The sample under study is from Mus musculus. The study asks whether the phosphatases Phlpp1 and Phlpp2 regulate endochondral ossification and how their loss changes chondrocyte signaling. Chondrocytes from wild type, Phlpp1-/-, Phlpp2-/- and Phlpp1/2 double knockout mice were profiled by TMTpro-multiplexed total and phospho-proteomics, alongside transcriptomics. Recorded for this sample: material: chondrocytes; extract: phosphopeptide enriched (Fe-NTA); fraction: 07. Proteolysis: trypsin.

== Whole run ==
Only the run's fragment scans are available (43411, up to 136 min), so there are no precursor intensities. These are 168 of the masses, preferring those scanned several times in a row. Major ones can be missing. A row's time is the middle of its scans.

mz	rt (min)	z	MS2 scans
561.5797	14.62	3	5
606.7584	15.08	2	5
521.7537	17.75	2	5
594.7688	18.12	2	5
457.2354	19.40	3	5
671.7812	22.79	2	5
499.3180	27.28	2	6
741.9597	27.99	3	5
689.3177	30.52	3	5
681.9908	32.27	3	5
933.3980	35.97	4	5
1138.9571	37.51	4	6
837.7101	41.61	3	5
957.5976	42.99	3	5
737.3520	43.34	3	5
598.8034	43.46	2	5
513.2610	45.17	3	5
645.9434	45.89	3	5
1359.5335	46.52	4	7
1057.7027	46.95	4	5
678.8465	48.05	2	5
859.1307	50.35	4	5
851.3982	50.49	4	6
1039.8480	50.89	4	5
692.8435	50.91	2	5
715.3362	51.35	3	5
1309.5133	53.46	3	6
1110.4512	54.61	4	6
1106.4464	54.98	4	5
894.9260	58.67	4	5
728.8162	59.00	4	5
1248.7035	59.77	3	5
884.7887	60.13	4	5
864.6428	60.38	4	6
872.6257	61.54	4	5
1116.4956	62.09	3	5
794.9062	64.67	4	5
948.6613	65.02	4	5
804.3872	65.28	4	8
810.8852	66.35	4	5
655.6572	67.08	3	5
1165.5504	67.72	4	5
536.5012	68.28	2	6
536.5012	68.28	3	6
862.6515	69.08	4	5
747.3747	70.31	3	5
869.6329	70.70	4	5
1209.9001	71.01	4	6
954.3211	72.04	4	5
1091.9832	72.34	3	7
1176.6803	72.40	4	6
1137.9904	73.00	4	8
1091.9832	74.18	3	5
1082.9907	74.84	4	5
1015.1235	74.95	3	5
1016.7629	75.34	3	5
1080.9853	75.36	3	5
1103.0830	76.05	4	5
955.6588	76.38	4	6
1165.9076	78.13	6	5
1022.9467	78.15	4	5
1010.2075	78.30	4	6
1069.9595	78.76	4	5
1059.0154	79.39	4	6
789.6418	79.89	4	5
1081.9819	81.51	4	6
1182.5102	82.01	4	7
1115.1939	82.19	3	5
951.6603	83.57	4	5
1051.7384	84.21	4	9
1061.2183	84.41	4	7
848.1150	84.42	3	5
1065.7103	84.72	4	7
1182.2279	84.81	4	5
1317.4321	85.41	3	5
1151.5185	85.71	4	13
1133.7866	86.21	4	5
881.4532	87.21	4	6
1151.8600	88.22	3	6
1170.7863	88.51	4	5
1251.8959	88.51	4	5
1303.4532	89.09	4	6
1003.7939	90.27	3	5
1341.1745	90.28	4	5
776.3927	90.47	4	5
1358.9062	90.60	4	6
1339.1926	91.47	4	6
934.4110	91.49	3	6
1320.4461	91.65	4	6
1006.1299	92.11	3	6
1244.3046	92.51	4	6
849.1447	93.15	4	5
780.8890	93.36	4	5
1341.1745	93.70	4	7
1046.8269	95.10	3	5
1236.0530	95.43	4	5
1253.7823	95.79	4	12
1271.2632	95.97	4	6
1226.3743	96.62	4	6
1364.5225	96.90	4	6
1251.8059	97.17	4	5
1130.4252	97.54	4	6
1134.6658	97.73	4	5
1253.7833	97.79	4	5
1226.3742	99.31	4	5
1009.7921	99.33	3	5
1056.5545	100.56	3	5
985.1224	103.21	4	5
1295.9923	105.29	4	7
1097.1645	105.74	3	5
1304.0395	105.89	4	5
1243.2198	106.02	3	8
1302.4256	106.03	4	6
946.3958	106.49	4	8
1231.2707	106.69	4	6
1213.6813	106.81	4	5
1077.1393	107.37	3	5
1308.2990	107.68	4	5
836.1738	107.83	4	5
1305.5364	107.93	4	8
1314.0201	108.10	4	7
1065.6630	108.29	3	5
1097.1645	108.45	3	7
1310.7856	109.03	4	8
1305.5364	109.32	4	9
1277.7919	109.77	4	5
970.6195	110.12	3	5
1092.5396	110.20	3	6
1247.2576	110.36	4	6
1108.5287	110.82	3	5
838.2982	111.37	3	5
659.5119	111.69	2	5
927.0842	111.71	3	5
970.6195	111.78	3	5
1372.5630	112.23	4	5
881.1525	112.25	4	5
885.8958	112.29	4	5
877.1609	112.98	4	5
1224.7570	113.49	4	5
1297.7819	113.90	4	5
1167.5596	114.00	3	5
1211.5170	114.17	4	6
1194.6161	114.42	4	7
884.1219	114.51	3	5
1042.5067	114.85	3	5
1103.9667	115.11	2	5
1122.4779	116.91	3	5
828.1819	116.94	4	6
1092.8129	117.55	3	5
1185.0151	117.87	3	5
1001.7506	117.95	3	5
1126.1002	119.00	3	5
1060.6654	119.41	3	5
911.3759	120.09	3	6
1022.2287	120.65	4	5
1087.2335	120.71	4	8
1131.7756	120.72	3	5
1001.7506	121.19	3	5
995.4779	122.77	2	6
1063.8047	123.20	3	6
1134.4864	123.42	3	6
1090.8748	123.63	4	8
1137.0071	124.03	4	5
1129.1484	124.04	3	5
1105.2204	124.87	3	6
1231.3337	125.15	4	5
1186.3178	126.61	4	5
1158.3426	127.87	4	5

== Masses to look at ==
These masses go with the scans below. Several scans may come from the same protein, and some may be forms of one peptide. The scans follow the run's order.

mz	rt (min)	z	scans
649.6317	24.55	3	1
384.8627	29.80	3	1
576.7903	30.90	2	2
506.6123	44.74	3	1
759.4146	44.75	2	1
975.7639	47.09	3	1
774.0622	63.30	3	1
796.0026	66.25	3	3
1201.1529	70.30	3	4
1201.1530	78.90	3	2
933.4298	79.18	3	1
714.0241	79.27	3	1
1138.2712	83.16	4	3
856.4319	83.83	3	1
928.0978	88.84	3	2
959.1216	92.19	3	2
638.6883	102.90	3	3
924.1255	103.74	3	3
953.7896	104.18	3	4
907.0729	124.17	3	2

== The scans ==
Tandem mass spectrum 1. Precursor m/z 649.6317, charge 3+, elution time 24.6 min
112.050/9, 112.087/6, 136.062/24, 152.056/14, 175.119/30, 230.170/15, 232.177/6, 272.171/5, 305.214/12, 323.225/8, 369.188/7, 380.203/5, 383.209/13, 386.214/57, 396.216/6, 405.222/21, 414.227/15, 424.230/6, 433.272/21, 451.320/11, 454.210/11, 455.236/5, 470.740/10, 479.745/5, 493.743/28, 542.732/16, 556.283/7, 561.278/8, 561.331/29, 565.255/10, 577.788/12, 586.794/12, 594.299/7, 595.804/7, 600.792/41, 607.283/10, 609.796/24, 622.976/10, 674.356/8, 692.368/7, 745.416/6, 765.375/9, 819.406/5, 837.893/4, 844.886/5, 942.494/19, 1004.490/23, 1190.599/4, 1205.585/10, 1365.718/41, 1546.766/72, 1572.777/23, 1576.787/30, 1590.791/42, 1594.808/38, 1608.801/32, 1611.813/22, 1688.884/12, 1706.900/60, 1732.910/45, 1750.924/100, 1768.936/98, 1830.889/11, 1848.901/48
Suggested sequence: [+304.2071]-QQPSQS[+79.9663]PRTS[+79.9663]PNR, 95%
What each peak is: 112.087 Imm-R-NH3; 175.119 y(1)+; 305.214 intact tag; 369.188 y(3)-NH3+; 386.214 y(3)+; 405.222 y(7)-H3PO4++; 433.272 b(1)+; 454.210 y(7)++; 455.236 y(4)-H3PO4+; 556.283 y(5)-H3PO4+; 561.331 b(2)+; 745.416 b(4)+; 837.893 b(12)-H3PO4++; 942.494 b(6)-H3PO4+

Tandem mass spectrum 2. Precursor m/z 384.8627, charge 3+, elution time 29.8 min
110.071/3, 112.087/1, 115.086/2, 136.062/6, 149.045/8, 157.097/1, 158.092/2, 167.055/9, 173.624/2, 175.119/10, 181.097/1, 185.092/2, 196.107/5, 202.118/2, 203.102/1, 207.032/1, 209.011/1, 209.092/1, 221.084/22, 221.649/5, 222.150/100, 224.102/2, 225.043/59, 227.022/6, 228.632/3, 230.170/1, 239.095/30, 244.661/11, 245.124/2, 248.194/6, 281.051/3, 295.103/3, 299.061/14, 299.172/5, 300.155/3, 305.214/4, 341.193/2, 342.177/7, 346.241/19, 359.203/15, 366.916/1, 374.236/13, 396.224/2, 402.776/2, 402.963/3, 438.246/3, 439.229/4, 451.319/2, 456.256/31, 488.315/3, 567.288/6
Suggested sequence: [+304.2071]-S[+79.9663]PQPPSR, 99%
What each peak is: 112.087 Imm-R-NH3; 158.092 y(1)-NH3+; 175.119 y(1)+; 228.632 y(4)++; 245.124 y(2)-NH3+; 305.214 intact tag; 341.193 y(3)-H2O+; 342.177 y(3)-NH3+; 359.203 y(3)+; 438.246 y(4)-H2O+; 439.229 y(4)-NH3+; 456.256 y(4)+; 567.288 y(5)-NH3+

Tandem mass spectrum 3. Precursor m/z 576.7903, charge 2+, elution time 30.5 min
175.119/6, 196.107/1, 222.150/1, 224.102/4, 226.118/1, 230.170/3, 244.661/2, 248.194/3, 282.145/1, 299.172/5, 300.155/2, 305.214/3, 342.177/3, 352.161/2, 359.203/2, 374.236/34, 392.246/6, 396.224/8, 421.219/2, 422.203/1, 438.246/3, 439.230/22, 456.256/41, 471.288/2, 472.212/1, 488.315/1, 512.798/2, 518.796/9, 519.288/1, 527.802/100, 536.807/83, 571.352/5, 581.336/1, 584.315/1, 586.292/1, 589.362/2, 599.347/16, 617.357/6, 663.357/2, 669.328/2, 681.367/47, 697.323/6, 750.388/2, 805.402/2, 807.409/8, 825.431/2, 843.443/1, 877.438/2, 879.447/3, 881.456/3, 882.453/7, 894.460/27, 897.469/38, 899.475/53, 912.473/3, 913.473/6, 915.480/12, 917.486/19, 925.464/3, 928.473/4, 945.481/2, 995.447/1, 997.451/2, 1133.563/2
Same neutral mass as scan 2, at another charge. Recurring here: that scan's y(1)+, y(3)+ and y(4)+.
Suggested sequence: [+304.2071]-S[+79.9663]PQPPSR, 99%
What each peak is: 175.119 y(1)+; 282.145 internal PPS; 305.214 intact tag; 342.177 y(3)-NH3+; 359.203 y(3)+; 438.246 y(4)-H2O+; 439.230 y(4)-NH3+; 456.256 y(4)+; 471.288 b(2)-H3PO4+; 472.212 b(1)+; 527.802 precursor-H3PO4++; 584.315 y(5)+; 599.347 b(3)-H3PO4+; 663.357 y(6)-H2O+; 669.328 a(3)+; 681.367 y(6)+; 697.323 b(3)+

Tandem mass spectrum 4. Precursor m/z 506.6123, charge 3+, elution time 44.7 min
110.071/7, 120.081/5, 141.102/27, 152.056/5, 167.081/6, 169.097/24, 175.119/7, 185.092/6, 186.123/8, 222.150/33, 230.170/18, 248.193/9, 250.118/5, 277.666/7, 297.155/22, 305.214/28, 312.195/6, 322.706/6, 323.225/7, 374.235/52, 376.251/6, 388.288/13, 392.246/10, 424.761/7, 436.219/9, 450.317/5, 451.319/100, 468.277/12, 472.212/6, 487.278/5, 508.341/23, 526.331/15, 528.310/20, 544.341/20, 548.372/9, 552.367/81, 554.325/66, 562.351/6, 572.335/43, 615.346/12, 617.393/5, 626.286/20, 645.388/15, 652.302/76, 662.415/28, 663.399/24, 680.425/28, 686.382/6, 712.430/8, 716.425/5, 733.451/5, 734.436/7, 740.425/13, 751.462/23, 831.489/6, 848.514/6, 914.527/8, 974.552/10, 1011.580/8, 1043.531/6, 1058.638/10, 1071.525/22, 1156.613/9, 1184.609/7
Suggested sequence: [+304.2071]-S[+79.9663]PTPAQTK[+304.2071], 99%
What each peak is: 141.102 internal PA-CO; 169.097 internal PA; 297.155 internal PAQ; 305.214 intact tag; 424.761 y(5)++; 451.319 y(1)+; 472.212 b(1)+; 552.367 y(2)+; 572.335 b(3)-H3PO4+; 652.302 b(3)-H2O+; 662.415 y(3)-H2O+; 663.399 y(3)-NH3+; 680.425 y(3)+; 733.451 y(4)-H2O+; 734.436 y(4)-NH3+; 740.425 b(5)-H3PO4+; 751.462 y(4)+; 831.489 y(5)-NH3+; 848.514 y(5)+

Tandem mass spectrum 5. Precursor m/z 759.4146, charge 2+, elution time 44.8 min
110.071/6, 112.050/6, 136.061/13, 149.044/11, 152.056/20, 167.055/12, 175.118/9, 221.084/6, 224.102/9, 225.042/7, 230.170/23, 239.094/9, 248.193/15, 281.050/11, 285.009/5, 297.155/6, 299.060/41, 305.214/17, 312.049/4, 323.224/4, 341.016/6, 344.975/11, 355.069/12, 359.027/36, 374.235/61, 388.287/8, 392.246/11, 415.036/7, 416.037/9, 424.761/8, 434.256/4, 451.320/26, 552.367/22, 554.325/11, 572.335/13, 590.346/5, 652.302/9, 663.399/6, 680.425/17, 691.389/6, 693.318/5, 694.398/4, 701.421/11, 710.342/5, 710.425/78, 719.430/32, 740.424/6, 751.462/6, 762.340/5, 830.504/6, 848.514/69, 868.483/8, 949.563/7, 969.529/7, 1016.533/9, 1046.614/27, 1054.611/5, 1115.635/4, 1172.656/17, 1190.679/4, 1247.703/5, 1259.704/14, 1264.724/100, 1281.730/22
Same neutral mass as scan 4, at another charge and at about the same time. The peaks in common include scan 4's y(1)+, y(2)+, y(3)+, y(4)+, y(5)+ and y(5)++.
Suggested sequence: [+304.2071]-S[+79.9663]PTPAQTK[+304.2071], 99%
What each peak is: 297.155 internal PAQ; 305.214 intact tag; 424.761 y(5)++; 451.320 y(1)+; 552.367 y(2)+; 572.335 b(3)-H3PO4+; 652.302 b(3)-H2O+; 663.399 y(3)-NH3+; 680.425 y(3)+; 710.425 precursor-H3PO4++; 740.424 b(5)-H3PO4+; 751.462 y(4)+; 830.504 y(5)-H2O+; 848.514 y(5)+; 868.483 b(6)-H3PO4+; 949.563 y(6)+; 969.529 b(7)-H3PO4+; 1046.614 y(7)+

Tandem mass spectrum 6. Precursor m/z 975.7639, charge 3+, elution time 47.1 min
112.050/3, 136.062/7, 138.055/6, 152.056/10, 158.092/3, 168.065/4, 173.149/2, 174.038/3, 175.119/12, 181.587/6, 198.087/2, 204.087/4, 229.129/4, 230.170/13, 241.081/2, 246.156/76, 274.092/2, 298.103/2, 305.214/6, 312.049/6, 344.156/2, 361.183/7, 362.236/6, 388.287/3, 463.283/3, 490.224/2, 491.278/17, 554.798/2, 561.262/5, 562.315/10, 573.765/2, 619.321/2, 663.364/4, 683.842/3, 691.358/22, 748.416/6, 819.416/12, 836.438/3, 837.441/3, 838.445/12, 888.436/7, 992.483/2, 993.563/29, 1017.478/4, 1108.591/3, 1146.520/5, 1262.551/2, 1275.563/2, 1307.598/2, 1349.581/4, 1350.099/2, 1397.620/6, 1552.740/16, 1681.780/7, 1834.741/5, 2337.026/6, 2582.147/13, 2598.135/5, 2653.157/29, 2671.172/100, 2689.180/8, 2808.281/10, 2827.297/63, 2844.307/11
Suggested sequence: [+304.2071]-GEAEQS[+79.9663]EEEGEEEDK[+304.2071]AEDAR, 99%
What each peak is: 158.092 y(1)-NH3+; 175.119 y(1)+; 229.129 y(2)-NH3+; 246.156 y(2)+; 305.214 intact tag; 344.156 y(3)-NH3+; 361.183 y(3)+; 362.236 b(1)+; 463.283 a(2)+; 490.224 y(4)+; 491.278 b(2)+; 554.798 y(7)++; 561.262 y(5)+; 562.315 b(3)+; 619.321 y(8)++; 663.364 a(4)+; 683.842 y(9)++; 691.358 b(4)+; 748.416 internal EDK[+304.2071]A; 819.416 b(5)+; 888.436 b(6)-H3PO4+; 993.563 y(6)+; 1017.478 b(7)-H3PO4+; 1108.591 y(7)+; 1146.520 b(8)-H3PO4+; 1275.563 b(9)-H3PO4+; 1552.740 y(11)+; 1681.780 y(12)+; 1834.741 b(14)-H3PO4+; 2337.026 y(18)-H3PO4+; 2582.147 b(18)-H3PO4+

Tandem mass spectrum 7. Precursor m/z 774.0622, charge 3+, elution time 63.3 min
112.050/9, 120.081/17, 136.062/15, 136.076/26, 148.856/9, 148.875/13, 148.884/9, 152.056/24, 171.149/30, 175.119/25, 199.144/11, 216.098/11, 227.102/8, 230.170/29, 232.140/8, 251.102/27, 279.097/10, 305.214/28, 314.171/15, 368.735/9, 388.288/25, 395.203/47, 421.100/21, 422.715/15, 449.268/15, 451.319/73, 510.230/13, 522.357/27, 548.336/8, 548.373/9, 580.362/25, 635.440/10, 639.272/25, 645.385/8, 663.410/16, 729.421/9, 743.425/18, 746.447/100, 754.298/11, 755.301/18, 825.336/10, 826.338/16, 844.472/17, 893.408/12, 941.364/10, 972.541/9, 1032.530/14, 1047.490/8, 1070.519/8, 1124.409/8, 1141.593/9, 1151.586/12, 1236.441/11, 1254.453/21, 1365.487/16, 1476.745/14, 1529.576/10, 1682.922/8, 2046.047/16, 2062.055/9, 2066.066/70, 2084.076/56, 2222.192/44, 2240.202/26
Suggested sequence: [+304.2071]-TTRT[+79.9663]PEVSGYTYEK[+304.2071], 95%
What each peak is: 136.076 Imm-Y; 305.214 intact tag; 422.715 b(4)++; 451.319 y(1)+; 580.362 y(2)+; 663.410 b(3)+; 743.425 y(3)+; 746.447 b(4)-H3PO4+; 844.472 y(4)+; 972.541 b(6)-H3PO4+; 1070.519 b(6)+; 1151.586 y(7)+; 1476.745 y(10)+

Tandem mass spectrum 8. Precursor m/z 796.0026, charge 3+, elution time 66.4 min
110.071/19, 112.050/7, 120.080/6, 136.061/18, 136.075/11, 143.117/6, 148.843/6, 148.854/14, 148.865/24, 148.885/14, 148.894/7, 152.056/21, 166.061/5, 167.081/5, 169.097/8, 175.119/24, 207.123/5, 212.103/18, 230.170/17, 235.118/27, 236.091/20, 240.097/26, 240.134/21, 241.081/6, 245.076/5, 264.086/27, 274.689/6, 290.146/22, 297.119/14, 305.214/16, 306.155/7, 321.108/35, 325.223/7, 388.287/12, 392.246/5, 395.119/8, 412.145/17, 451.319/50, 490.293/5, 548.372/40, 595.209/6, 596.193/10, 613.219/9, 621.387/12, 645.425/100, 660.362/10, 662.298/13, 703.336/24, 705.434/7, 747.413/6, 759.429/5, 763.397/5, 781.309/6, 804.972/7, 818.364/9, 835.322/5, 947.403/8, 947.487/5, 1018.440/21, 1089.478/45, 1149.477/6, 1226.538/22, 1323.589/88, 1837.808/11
Suggested sequence: [+42.0106]-S[+79.9663]QGDSNPAAIPHAAEDIQGDDR, 95%
What each peak is: 110.071 Imm-H; 175.119 y(1)+; 240.097 b(2)-H3PO4+; 240.134 internal PAA; 290.146 y(2)+; 297.119 b(3)-H3PO4+; 306.155 internal PHA; 412.145 b(4)-H3PO4+; 613.219 b(6)-H3PO4+; 662.298 y(12)++; 703.336 y(6)+; 781.309 b(8)-H3PO4+; 818.364 y(7)+; 947.403 y(8)+; 1018.440 y(9)+; 1089.478 y(10)+; 1226.538 y(11)+; 1323.589 y(12)+

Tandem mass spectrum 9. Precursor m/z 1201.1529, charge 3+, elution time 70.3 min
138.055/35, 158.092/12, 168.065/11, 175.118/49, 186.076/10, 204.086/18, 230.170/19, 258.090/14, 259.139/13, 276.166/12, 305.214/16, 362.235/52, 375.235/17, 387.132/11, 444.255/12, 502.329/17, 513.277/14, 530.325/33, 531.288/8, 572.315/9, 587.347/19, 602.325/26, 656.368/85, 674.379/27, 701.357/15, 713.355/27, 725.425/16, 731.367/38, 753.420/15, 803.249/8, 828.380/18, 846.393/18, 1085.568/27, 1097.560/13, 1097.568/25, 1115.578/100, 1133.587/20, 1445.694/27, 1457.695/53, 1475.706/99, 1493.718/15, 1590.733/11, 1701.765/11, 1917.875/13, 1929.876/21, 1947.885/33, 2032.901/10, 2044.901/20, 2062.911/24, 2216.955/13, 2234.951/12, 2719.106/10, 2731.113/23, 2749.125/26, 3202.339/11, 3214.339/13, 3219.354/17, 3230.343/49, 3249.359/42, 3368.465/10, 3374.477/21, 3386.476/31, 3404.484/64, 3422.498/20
Suggested sequence: [+304.2071]-GPAGS[+79.9663]PC[+57.0215]EEGDDVEEDGTSDLRDEASS[+79.9663]VTR, 95% / [+304.2071]-GPAGS[+79.9663]PC[+57.0215]EEGDDVEEDGTSDLRDEAS[+79.9663]SVTR, 5%
What each peak is (best match): 158.092 y(1)-NH3+; 175.118 y(1)+; 258.090 internal PC[+57.0215]; 259.139 y(2)-NH3+; 276.166 y(2)+; 305.214 intact tag; 362.235 b(1)+; 375.235 y(3)+; 387.132 internal PC[+57.0215]E; 444.255 y(4)-H3PO4+; 502.329 a(3)+; 530.325 b(3)+; 531.288 y(5)-H3PO4+; 587.347 b(4)+; 602.325 y(6)-H3PO4+; 656.368 b(5)-H3PO4+; 731.367 y(7)-H3PO4+; 753.420 b(6)-H3PO4+; 846.393 y(8)-H3PO4+; 1115.578 y(10)-H3PO4+; 1475.706 y(14)-H3PO4+; 1590.733 y(15)-H3PO4+; 1947.885 y(18)-H3PO4+; 2062.911 y(19)-H3PO4+; 2234.951 y(21)-H3PO4+

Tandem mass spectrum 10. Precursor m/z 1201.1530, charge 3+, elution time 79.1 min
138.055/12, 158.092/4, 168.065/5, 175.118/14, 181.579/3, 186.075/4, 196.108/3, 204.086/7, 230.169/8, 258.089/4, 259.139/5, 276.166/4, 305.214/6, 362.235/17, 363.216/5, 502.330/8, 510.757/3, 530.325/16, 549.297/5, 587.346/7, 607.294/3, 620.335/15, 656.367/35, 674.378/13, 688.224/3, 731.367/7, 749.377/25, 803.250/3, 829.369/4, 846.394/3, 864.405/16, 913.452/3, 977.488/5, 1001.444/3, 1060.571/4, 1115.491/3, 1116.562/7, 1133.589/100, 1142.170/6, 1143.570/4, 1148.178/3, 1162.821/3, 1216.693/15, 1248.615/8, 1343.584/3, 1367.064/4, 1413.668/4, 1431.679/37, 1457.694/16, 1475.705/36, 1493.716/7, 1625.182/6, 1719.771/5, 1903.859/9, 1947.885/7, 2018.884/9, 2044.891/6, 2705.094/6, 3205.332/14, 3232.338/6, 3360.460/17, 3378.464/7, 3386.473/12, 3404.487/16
Same precursor as scan 9, but 9 min later. A modification may sit on another residue here, which would move the fragments between the two sites. Recurring here: scan 9's b(1)+, b(3)+, b(4)+, y(1)+ and y(2)+.
Suggested sequence: [+304.2071]-GPAGS[+79.9663]PC[+57.0215]EEGDDVEEDGTS[+79.9663]DLRDEASSVTR, 60% / [+304.2071]-GPAGS[+79.9663]PC[+57.0215]EEGDDVEEDGT[+79.9663]SDLRDEASSVTR, 40%
What each peak is (best match): 158.092 y(1)-NH3+; 175.118 y(1)+; 258.089 internal PC[+57.0215]; 259.139 y(2)-NH3+; 276.166 y(2)+; 305.214 intact tag; 362.235 b(1)+; 502.330 a(3)+; 510.757 y(9)++; 530.325 b(3)+; 549.297 y(5)+; 587.346 b(4)+; 620.335 y(6)+; 656.367 b(5)-H3PO4+; 688.224 internal PC[+57.0215]EEGD; 731.367 y(7)-H2O+; 749.377 y(7)+; 846.394 y(8)-H2O+; 864.405 y(8)+; 913.452 b(7)-H3PO4+; 1116.562 y(10)-NH3+; 1133.589 y(10)+; 1248.615 y(11)+; 1343.584 b(11)-H3PO4+; 1475.705 y(14)-H3PO4+; 1719.771 y(16)-H3PO4+; 1947.885 y(18)-H3PO4+

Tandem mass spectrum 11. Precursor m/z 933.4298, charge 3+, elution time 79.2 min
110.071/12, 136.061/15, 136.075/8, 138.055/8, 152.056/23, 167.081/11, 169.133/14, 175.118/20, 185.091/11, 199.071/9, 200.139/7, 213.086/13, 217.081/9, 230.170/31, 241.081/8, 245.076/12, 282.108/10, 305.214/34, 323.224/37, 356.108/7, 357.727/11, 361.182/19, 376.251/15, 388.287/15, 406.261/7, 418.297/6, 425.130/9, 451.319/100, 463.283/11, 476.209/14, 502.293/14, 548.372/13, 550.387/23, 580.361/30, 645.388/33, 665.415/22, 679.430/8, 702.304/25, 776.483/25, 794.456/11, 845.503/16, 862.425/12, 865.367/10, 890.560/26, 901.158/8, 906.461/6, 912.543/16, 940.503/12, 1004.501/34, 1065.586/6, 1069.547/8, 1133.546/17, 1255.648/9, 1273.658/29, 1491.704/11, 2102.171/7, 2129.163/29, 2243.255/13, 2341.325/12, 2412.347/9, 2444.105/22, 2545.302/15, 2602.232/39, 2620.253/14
Suggested sequence: [+304.2071]-ASLS[+79.9663]PM[+15.9949]DEPVPDSES[+79.9663]PVEK[+304.2071], 95%
What each peak is: 305.214 intact tag; 376.251 b(1)+; 451.319 y(1)+; 463.283 b(2)+; 548.372 a(3)+; 580.361 y(2)+; 645.388 b(4)-H3PO4+; 679.430 y(3)+; 776.483 y(4)+; 845.503 y(5)-H3PO4+; 1004.501 b(7)-H3PO4+; 1133.546 b(8)-H3PO4+; 1273.658 y(9)-H3PO4+

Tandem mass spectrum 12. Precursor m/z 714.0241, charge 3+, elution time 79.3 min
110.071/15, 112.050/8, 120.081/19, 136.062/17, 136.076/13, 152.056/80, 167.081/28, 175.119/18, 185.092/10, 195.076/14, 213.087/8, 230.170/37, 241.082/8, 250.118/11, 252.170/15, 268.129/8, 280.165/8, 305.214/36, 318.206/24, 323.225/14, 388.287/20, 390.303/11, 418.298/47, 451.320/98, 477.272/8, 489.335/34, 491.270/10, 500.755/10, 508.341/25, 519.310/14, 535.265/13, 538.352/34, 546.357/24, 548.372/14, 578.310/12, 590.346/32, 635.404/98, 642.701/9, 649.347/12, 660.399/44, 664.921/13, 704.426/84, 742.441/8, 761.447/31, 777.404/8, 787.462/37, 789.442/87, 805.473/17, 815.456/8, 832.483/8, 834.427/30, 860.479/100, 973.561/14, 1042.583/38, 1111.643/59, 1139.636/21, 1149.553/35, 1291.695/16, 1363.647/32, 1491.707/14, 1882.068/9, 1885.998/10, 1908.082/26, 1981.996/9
Suggested sequence: [+304.2071]-LAGNEALS[+79.9663]PTS[+79.9663]PSK[+304.2071], 98%
What each peak is: 167.081 internal PS-H2O; 185.092 internal PS; 305.214 intact tag; 318.206 y(3)++; 390.303 a(1)+; 418.298 b(1)+; 451.320 y(1)+; 489.335 b(2)+; 500.755 y(6)++; 535.265 y(7)-H3PO4++; 538.352 y(2)+; 546.357 b(3)+; 635.404 y(3)+; 660.399 b(4)+; 704.426 y(4)-H3PO4+; 761.447 a(5)+; 789.442 b(5)+; 805.473 y(5)-H3PO4+; 832.483 a(6)+; 860.479 b(6)+; 973.561 b(7)+; 1042.583 b(8)-H3PO4+; 1139.636 b(9)-H3PO4+

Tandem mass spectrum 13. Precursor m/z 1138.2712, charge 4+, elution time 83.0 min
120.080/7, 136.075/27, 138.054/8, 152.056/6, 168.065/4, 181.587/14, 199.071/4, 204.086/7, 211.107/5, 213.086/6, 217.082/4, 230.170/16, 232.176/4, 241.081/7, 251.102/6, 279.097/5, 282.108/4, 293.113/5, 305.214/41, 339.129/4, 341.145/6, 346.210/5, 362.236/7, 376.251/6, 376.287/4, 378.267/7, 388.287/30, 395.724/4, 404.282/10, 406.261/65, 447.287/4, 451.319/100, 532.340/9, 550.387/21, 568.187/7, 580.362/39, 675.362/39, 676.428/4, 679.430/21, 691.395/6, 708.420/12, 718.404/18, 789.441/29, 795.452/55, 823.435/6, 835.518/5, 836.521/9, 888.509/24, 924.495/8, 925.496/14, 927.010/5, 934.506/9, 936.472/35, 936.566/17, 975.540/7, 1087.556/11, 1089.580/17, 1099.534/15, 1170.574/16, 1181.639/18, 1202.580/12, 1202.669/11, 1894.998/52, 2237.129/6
Suggested sequence: [+304.2071]-TPGDFNYAYQK[+304.2071]PENAAGS[+79.9663]PDEEDYDYESQEK[+304.2071], 75% / [+304.2071]-TPGDFNYAY[+79.9663]QK[+304.2071]PENAAGSPDEEDYDYESQEK[+304.2071], 10% / something unlisted, 15%
What each peak is (best match): 120.080 Imm-F; 136.075 Imm-Y; 199.071 internal ES-H2O; 213.086 internal PD; 217.082 internal ES; 251.102 internal DY-CO; 279.097 internal DY; 293.113 internal YE; 305.214 intact tag; 341.145 internal PEN; 378.267 a(1)+; 406.261 b(1)+; 451.319 y(1)+; 532.340 a(3)+; 580.362 y(2)+; 675.362 b(4)+; 691.395 y(3)-NH3+; 708.420 y(3)+; 795.452 y(4)+; 924.495 y(5)+; 936.472 b(6)+; 1087.556 y(6)+; 1099.534 b(7)+; 1170.574 b(8)+; 1202.580 y(7)+

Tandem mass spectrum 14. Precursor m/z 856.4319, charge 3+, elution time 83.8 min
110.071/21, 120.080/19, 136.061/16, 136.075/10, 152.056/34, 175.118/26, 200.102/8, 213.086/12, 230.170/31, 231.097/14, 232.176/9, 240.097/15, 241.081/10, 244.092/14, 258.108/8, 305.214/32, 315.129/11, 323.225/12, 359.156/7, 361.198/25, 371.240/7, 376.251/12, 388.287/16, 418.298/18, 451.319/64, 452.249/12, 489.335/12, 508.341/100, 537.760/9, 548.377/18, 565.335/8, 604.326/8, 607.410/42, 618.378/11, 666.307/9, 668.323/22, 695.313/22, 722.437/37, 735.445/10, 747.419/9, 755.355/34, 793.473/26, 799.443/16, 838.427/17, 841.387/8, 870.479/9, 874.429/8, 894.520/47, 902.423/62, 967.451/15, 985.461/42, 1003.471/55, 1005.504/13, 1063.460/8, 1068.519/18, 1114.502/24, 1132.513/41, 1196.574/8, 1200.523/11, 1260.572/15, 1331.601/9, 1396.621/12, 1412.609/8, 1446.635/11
Suggested sequence: [+304.2071]-M[+15.9949]TDSFTEQADQVTADVGK[+304.2071], 99%
What each peak is: 120.080 Imm-F; 200.102 internal QA; 213.086 internal TE-H2O; 231.097 internal TE; 240.097 internal EQ-H2O; 244.092 internal DQ; 258.108 internal EQ; 305.214 intact tag; 315.129 internal QAD; 359.156 internal TEQ; 451.319 y(1)+; 452.249 b(1)+; 508.341 y(2)+; 604.326 b(3)-CH4SO+; 607.410 y(3)+; 668.323 b(3)+; 722.437 y(4)+; 755.355 b(4)+; 793.473 y(5)+; 838.427 b(5)-CH4SO+; 874.429 a(5)+; 894.520 y(6)+; 902.423 b(5)+; 985.461 b(6)-H2O+; 1003.471 b(6)+; 1068.519 b(7)-CH4SO+; 1114.502 b(7)-H2O+; 1132.513 b(7)+; 1196.574 b(8)-CH4SO+; 1260.572 b(8)+; 1331.601 b(9)+; 1446.635 b(10)+

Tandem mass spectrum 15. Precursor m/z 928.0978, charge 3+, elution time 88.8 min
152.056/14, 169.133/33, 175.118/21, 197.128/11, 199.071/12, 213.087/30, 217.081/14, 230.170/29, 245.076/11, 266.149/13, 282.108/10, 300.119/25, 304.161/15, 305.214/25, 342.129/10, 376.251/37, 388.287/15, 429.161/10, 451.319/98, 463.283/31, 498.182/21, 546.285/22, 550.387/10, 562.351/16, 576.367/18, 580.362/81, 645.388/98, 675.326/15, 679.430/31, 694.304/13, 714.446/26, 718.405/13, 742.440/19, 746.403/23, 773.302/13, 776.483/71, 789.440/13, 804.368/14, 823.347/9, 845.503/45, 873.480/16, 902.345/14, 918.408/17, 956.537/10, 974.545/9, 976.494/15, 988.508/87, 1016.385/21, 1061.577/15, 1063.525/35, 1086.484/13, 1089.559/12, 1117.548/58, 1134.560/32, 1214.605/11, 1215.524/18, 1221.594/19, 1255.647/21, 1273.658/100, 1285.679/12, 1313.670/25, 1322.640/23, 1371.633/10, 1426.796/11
Compared with scan 11, this peptide measures about 16.00 Da lighter. The peaks in common include that scan's b(1)+, b(2)+, y(1)+, y(2)+, y(3)+ and y(4)+.
Suggested sequence: [+304.2071]-ASLS[+79.9663]PMDEPVPDSES[+79.9663]PVEK[+304.2071], 98%
What each peak is: 169.133 internal PV-CO; 197.128 internal PV; 199.071 internal SE-H2O; 213.087 internal PD; 217.081 internal SE; 245.076 internal DE; 282.108 internal PDS-H2O; 300.119 internal PDS; 305.214 intact tag; 342.129 internal DEP; 376.251 b(1)+; 429.161 internal PDSE; 451.319 y(1)+; 463.283 b(2)+; 562.351 y(2)-H2O+; 576.367 b(3)+; 580.362 y(2)+; 645.388 b(4)-H3PO4+; 679.430 y(3)+; 742.440 b(5)-H3PO4+; 776.483 y(4)+; 845.503 y(5)-H3PO4+; 873.480 b(6)-H3PO4+; 974.545 y(6)-H3PO4+; 988.508 b(7)-H3PO4+; 1061.577 y(7)-H3PO4+; 1086.484 b(7)+; 1117.548 b(8)-H3PO4+; 1214.605 b(9)-H3PO4+; 1215.524 b(8)+; 1273.658 y(9)-H3PO4+; 1313.670 b(10)-H3PO4+; 1371.633 y(9)+

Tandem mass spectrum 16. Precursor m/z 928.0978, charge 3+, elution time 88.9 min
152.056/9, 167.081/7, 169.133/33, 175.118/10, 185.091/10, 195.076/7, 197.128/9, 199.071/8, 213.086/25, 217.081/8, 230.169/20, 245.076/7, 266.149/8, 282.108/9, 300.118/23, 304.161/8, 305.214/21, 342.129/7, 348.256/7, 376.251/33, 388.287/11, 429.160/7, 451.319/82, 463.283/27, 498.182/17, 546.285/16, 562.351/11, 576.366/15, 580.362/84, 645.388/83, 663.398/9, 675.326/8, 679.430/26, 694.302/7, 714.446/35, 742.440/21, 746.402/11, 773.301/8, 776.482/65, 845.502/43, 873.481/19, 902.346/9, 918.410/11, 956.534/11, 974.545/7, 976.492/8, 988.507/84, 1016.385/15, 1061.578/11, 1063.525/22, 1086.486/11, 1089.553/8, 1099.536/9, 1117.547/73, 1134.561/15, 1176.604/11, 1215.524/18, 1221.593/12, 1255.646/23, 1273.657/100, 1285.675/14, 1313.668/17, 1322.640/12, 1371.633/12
The same precursor as scan 15 and at about the same time. The peaks in common include that scan's b(3)+, b(7)+, b(8)+, y(1)+, y(2)+, y(3)+, y(4)+ and y(9)+.
Suggested sequence: [+304.2071]-ASLS[+79.9663]PMDEPVPDSES[+79.9663]PVEK[+304.2071], 98%
What each peak is: 169.133 internal PV-CO; 185.091 internal PD-CO; 197.128 internal PV; 199.071 internal SE-H2O; 213.086 internal PD; 217.081 internal SE; 245.076 internal DE; 282.108 internal PDS-H2O; 300.118 internal PDS; 305.214 intact tag; 342.129 internal DEP; 348.256 a(1)+; 376.251 b(1)+; 429.160 internal PDSE; 451.319 y(1)+; 463.283 b(2)+; 562.351 y(2)-H2O+; 576.366 b(3)+; 580.362 y(2)+; 645.388 b(4)-H3PO4+; 679.430 y(3)+; 742.440 b(5)-H3PO4+; 776.482 y(4)+; 845.502 y(5)-H3PO4+; 873.481 b(6)-H3PO4+; 974.545 y(6)-H3PO4+; 988.507 b(7)-H3PO4+; 1061.578 y(7)-H3PO4+; 1086.486 b(7)+; 1117.547 b(8)-H3PO4+; 1176.604 y(8)-H3PO4+; 1215.524 b(8)+; 1273.657 y(9)-H3PO4+; 1313.668 b(10)-H3PO4+; 1371.633 y(9)+

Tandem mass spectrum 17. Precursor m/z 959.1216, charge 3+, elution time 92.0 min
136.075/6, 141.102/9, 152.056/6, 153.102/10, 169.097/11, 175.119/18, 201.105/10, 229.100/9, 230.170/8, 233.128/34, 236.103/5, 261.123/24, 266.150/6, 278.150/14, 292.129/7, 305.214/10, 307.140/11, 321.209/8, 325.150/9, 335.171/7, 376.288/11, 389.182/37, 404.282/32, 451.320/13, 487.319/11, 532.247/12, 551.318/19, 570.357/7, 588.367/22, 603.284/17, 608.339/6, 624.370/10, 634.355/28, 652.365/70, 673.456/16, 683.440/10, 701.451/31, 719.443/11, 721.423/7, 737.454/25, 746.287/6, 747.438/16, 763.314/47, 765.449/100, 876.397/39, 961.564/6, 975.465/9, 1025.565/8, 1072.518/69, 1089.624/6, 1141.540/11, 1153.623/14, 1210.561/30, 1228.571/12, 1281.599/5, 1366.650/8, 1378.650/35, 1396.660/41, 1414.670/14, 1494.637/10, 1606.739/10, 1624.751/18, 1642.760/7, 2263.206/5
Suggested sequence: [+304.2071]-VM[+15.9949]TIPYQPMPASS[+79.9663]PVIC[+57.0215]AGGQDR, 95% / [+304.2071]-VM[+15.9949]TIPYQPMPAS[+79.9663]SPVIC[+57.0215]AGGQDR, 5%
What each peak is (best match): 136.075 Imm-Y; 141.102 internal PA-CO; 169.097 internal PA; 175.119 y(1)+; 201.105 internal PM-CO; 229.100 internal PM; 233.128 internal PY-CO; 261.123 internal PY; 292.129 internal YQ; 305.214 intact tag; 376.288 a(1)+; 389.182 internal PYQ; 404.282 b(1)+; 487.319 b(2)-CH4SO+; 532.247 y(5)+; 551.318 b(2)+; 588.367 b(3)-CH4SO+; 603.284 y(6)+; 624.370 a(3)+; 634.355 b(3)-H2O+; 652.365 b(3)+; 701.451 b(4)-CH4SO+; 737.454 a(4)+; 746.287 y(7)-NH3+; 747.438 b(4)-H2O+; 763.314 y(7)+; 765.449 b(4)+; 876.397 y(8)+; 961.564 b(6)-CH4SO+; 975.465 y(9)+; 1025.565 b(6)+; 1072.518 y(10)+; 1089.624 b(7)-CH4SO+; 1141.540 y(11)-H3PO4+; 1153.623 b(7)+; 1228.571 y(12)-H3PO4+; 1396.660 y(14)-H3PO4+; 1494.637 y(14)+; 1624.751 y(16)-H3PO4+

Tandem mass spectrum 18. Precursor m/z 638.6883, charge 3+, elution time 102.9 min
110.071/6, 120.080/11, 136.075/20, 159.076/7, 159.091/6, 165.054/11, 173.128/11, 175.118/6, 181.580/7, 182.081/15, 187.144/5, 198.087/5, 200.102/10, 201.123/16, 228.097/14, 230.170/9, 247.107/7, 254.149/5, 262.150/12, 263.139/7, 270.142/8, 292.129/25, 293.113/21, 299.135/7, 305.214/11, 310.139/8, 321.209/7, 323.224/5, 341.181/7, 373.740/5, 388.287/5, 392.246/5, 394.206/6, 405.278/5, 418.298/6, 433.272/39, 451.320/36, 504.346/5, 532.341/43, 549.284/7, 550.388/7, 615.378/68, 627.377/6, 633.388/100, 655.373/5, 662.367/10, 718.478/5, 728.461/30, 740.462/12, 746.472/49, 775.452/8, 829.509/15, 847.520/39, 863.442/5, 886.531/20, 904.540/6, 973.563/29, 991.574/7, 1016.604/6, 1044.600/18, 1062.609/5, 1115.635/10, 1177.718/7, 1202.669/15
Suggested sequence: [+304.2071]-QVTITGSAASISLAQY, 99%
What each peak is: 136.075 Imm-Y; 159.076 internal TG; 173.128 internal VT-CO; 182.081 y(1)+; 200.102 internal AQ; 201.123 internal VT; 292.129 y(2)-H2O+; 293.113 y(2)-NH3+; 305.214 intact tag; 310.139 y(2)+; 405.278 a(1)+; 433.272 b(1)+; 504.346 a(2)+; 532.341 b(2)+; 615.378 b(3)-H2O+; 633.388 b(3)+; 718.478 a(4)+; 728.461 b(4)-H2O+; 746.472 b(4)+; 829.509 b(5)-H2O+; 847.520 b(5)+; 886.531 b(6)-H2O+; 904.540 b(6)+; 973.563 b(7)-H2O+; 991.574 b(7)+; 1044.600 b(8)-H2O+; 1062.609 b(8)+; 1115.635 b(9)-H2O+; 1202.669 b(10)-H2O+

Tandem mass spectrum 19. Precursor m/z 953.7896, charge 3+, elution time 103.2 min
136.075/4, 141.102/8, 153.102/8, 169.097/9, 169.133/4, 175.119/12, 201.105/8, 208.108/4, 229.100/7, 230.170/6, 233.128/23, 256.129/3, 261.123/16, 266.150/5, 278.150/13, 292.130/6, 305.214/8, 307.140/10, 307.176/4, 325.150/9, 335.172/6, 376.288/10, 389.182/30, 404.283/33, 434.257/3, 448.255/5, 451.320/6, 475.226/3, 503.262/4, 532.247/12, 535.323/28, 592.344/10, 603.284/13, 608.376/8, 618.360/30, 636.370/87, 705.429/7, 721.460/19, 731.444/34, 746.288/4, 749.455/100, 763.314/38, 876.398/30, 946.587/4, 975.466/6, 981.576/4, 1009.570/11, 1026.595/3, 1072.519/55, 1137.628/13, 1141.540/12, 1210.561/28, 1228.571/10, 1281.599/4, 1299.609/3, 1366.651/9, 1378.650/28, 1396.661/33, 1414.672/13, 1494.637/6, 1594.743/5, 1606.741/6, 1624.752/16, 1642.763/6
Compared with scan 17, the neutral mass is about 16.00 Da lighter. Recurring here: scan 17's y(1)+, y(5)+, y(6)+, y(7)+, y(8)+, y(9)+, y(10)+ and y(14)+. Moved by the same mass: scan 17's b(2)+ to 535.323, b(3)+ to 636.370, b(4)+ to 749.455, b(6)+ to 1009.570, b(7)+ to 1137.628.
Suggested sequence: [+304.2071]-VMTIPYQPMPASS[+79.9663]PVIC[+57.0215]AGGQDR, 95%
What each peak is: 136.075 Imm-Y; 141.102 internal PA-CO; 169.097 internal PA; 175.119 y(1)+; 201.105 internal PM-CO; 229.100 internal PM; 233.128 internal PY-CO; 256.129 internal PAS; 261.123 internal PY; 292.130 internal YQ; 305.214 intact tag; 376.288 a(1)+; 389.182 internal PYQ; 404.283 b(1)+; 475.226 y(4)+; 532.247 y(5)+; 535.323 b(2)+; 603.284 y(6)+; 608.376 a(3)+; 618.360 b(3)-H2O+; 636.370 b(3)+; 721.460 a(4)+; 731.444 b(4)-H2O+; 746.288 y(7)-NH3+; 749.455 b(4)+; 763.314 y(7)+; 876.398 y(8)+; 975.466 y(9)+; 981.576 a(6)+; 1009.570 b(6)+; 1072.519 y(10)+; 1137.628 b(7)+; 1141.540 y(11)-H3PO4+; 1228.571 y(12)-H3PO4+; 1299.609 y(13)-H3PO4+; 1396.661 y(14)-H3PO4+; 1494.637 y(14)+; 1624.752 y(16)-H3PO4+

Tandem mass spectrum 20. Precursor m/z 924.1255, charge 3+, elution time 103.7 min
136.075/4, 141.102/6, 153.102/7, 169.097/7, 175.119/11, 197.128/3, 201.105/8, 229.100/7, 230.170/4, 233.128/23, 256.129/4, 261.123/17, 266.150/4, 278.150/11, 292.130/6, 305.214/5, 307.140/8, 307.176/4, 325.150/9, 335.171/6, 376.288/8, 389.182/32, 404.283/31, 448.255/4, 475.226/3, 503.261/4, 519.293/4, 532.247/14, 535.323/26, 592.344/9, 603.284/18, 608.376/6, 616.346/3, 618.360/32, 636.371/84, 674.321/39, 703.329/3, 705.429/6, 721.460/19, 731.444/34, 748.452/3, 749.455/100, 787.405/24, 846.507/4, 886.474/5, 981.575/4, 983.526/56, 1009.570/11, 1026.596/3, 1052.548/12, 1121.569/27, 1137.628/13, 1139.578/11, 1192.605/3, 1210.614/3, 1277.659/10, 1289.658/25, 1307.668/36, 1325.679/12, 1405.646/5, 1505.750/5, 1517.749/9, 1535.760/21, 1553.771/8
Against scan 19, the neutral mass is about 88.99 Da lighter. Shared peaks include scan 19's b(3)+, b(4)+, b(6)+, b(7)+, y(1)+, y(4)+, y(5)+ and y(6)+. Moved by the same mass: scan 19's y(14)+ to 1405.646.
Suggested sequence: [+304.2071]-VMTIPYQPMPASSPVIC[+47.9847]AGGQDR, 80% / something unlisted, 20%
What each peak is: 136.075 Imm-Y; 141.102 internal PA-CO; 169.097 internal PA; 175.119 y(1)+; 197.128 internal PV; 201.105 internal PM-CO; 229.100 internal PM; 233.128 internal PY-CO; 256.129 internal PAS; 261.123 internal PY; 292.130 internal YQ; 305.214 intact tag; 376.288 a(1)+; 389.182 internal PYQ; 404.283 b(1)+; 475.226 y(4)+; 532.247 y(5)+; 535.323 b(2)+; 603.284 y(6)+; 608.376 a(3)+; 618.360 b(3)-H2O+; 636.371 b(3)+; 703.329 y(14)++; 721.460 a(4)+; 731.444 b(4)-H2O+; 749.455 b(4)+; 846.507 b(5)+; 981.575 a(6)+; 1009.570 b(6)+; 1137.628 b(7)+; 1405.646 y(14)+

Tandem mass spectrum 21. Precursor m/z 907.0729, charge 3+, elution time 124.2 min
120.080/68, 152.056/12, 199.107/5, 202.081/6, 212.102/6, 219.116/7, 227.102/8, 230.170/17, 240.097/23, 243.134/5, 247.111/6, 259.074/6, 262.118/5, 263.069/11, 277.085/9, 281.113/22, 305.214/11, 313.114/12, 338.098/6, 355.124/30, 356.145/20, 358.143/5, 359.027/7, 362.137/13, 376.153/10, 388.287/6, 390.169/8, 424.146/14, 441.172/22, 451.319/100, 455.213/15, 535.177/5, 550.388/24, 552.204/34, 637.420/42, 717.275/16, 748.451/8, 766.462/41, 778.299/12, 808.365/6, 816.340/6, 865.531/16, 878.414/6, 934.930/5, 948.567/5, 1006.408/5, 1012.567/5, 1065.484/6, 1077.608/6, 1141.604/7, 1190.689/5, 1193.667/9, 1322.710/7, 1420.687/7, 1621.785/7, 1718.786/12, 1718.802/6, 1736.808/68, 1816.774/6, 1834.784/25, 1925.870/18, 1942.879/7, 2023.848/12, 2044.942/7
Suggested sequence: no peptide assigned

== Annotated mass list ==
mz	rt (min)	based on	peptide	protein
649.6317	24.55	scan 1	[+304.2071]-QQPSQS[+79.9663]PRTS[+79.9663]PNR	Elac2
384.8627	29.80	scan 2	[+304.2071]-S[+79.9663]PQPPSR	Zc3h18
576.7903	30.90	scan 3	[+304.2071]-S[+79.9663]PQPPSR	Zc3h18
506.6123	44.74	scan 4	[+304.2071]-S[+79.9663]PTPAQTK[+304.2071]	Zc3h18
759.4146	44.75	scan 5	[+304.2071]-S[+79.9663]PTPAQTK[+304.2071]	Zc3h18
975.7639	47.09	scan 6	[+304.2071]-GEAEQS[+79.9663]EEEGEEEDK[+304.2071]AEDAR	Map1b
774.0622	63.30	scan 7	[+304.2071]-TTRT[+79.9663]PEVSGYTYEK[+304.2071]	Map1b
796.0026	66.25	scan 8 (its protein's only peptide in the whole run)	[+42.0106]-S[+79.9663]QGDSNPAAIPHAAEDIQGDDR	Pafah1b2 (rests on one peptide)
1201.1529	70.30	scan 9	[+304.2071]-GPAGS[+79.9663]PC[+57.0215]EEGDDVEEDGTSDLRDEASS[+79.9663]VTR (site uncertain)	Zc3h18
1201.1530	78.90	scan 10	[+304.2071]-GPAGS[+79.9663]PC[+57.0215]EEGDDVEEDGTS[+79.9663]DLRDEASSVTR (site uncertain)	Zc3h18
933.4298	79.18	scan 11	[+304.2071]-ASLS[+79.9663]PM[+15.9949]DEPVPDSES[+79.9663]PVEK[+304.2071]	Map1b
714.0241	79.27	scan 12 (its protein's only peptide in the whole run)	[+304.2071]-LAGNEALS[+79.9663]PTS[+79.9663]PSK[+304.2071]	Proser2 (rests on one peptide)
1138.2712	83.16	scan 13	[+304.2071]-TPGDFNYAYQK[+304.2071]PENAAGS[+79.9663]PDEEDYDYESQEK[+304.2071] (site uncertain)	Map1b
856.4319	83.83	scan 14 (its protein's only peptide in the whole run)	[+304.2071]-M[+15.9949]TDSFTEQADQVTADVGK[+304.2071]	Qdpr (rests on one peptide)
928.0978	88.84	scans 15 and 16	[+304.2071]-ASLS[+79.9663]PMDEPVPDSES[+79.9663]PVEK[+304.2071]	Map1b
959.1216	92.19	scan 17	[+304.2071]-VM[+15.9949]TIPYQPMPASS[+79.9663]PVIC[+57.0215]AGGQDR (site uncertain)	Pcbp1
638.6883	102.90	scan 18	[+304.2071]-QVTITGSAASISLAQY	Pcbp1 (or a close relative)
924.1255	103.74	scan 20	[+304.2071]-VMTIPYQPMPASSPVIC[+47.9847]AGGQDR (uncertain)	Pcbp1, if the peptide is right
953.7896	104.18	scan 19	[+304.2071]-VMTIPYQPMPASS[+79.9663]PVIC[+57.0215]AGGQDR	Pcbp1
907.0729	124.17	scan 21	unassigned	-

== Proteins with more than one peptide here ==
- Scans 2, 3, 4, 5, 9 and 10: 3 peptides of Zinc finger CCCH domain-containing protein 18 (Zc3h18, Q0P678). These scans cover residues 88-117, 483-489 and 742-749 of its 948 residues.
- Scans 6, 7, 11, 13, 15 and 16: 4 peptides of Microtubule-associated protein 1B (Map1b, P14873). These scans cover residues 1008-1027, 1370-1388, 1860-1890 and 1959-1972 of its 2464 residues.
- Scans 17, 18 and 19: 2 peptides of Poly(rC)-binding protein 1 (Pcbp1, P60335). These scans cover residues 178-200 and 326-341 of its 356 residues. 1 of the peptides could also come from a close relative. Scan 20 may belong here too.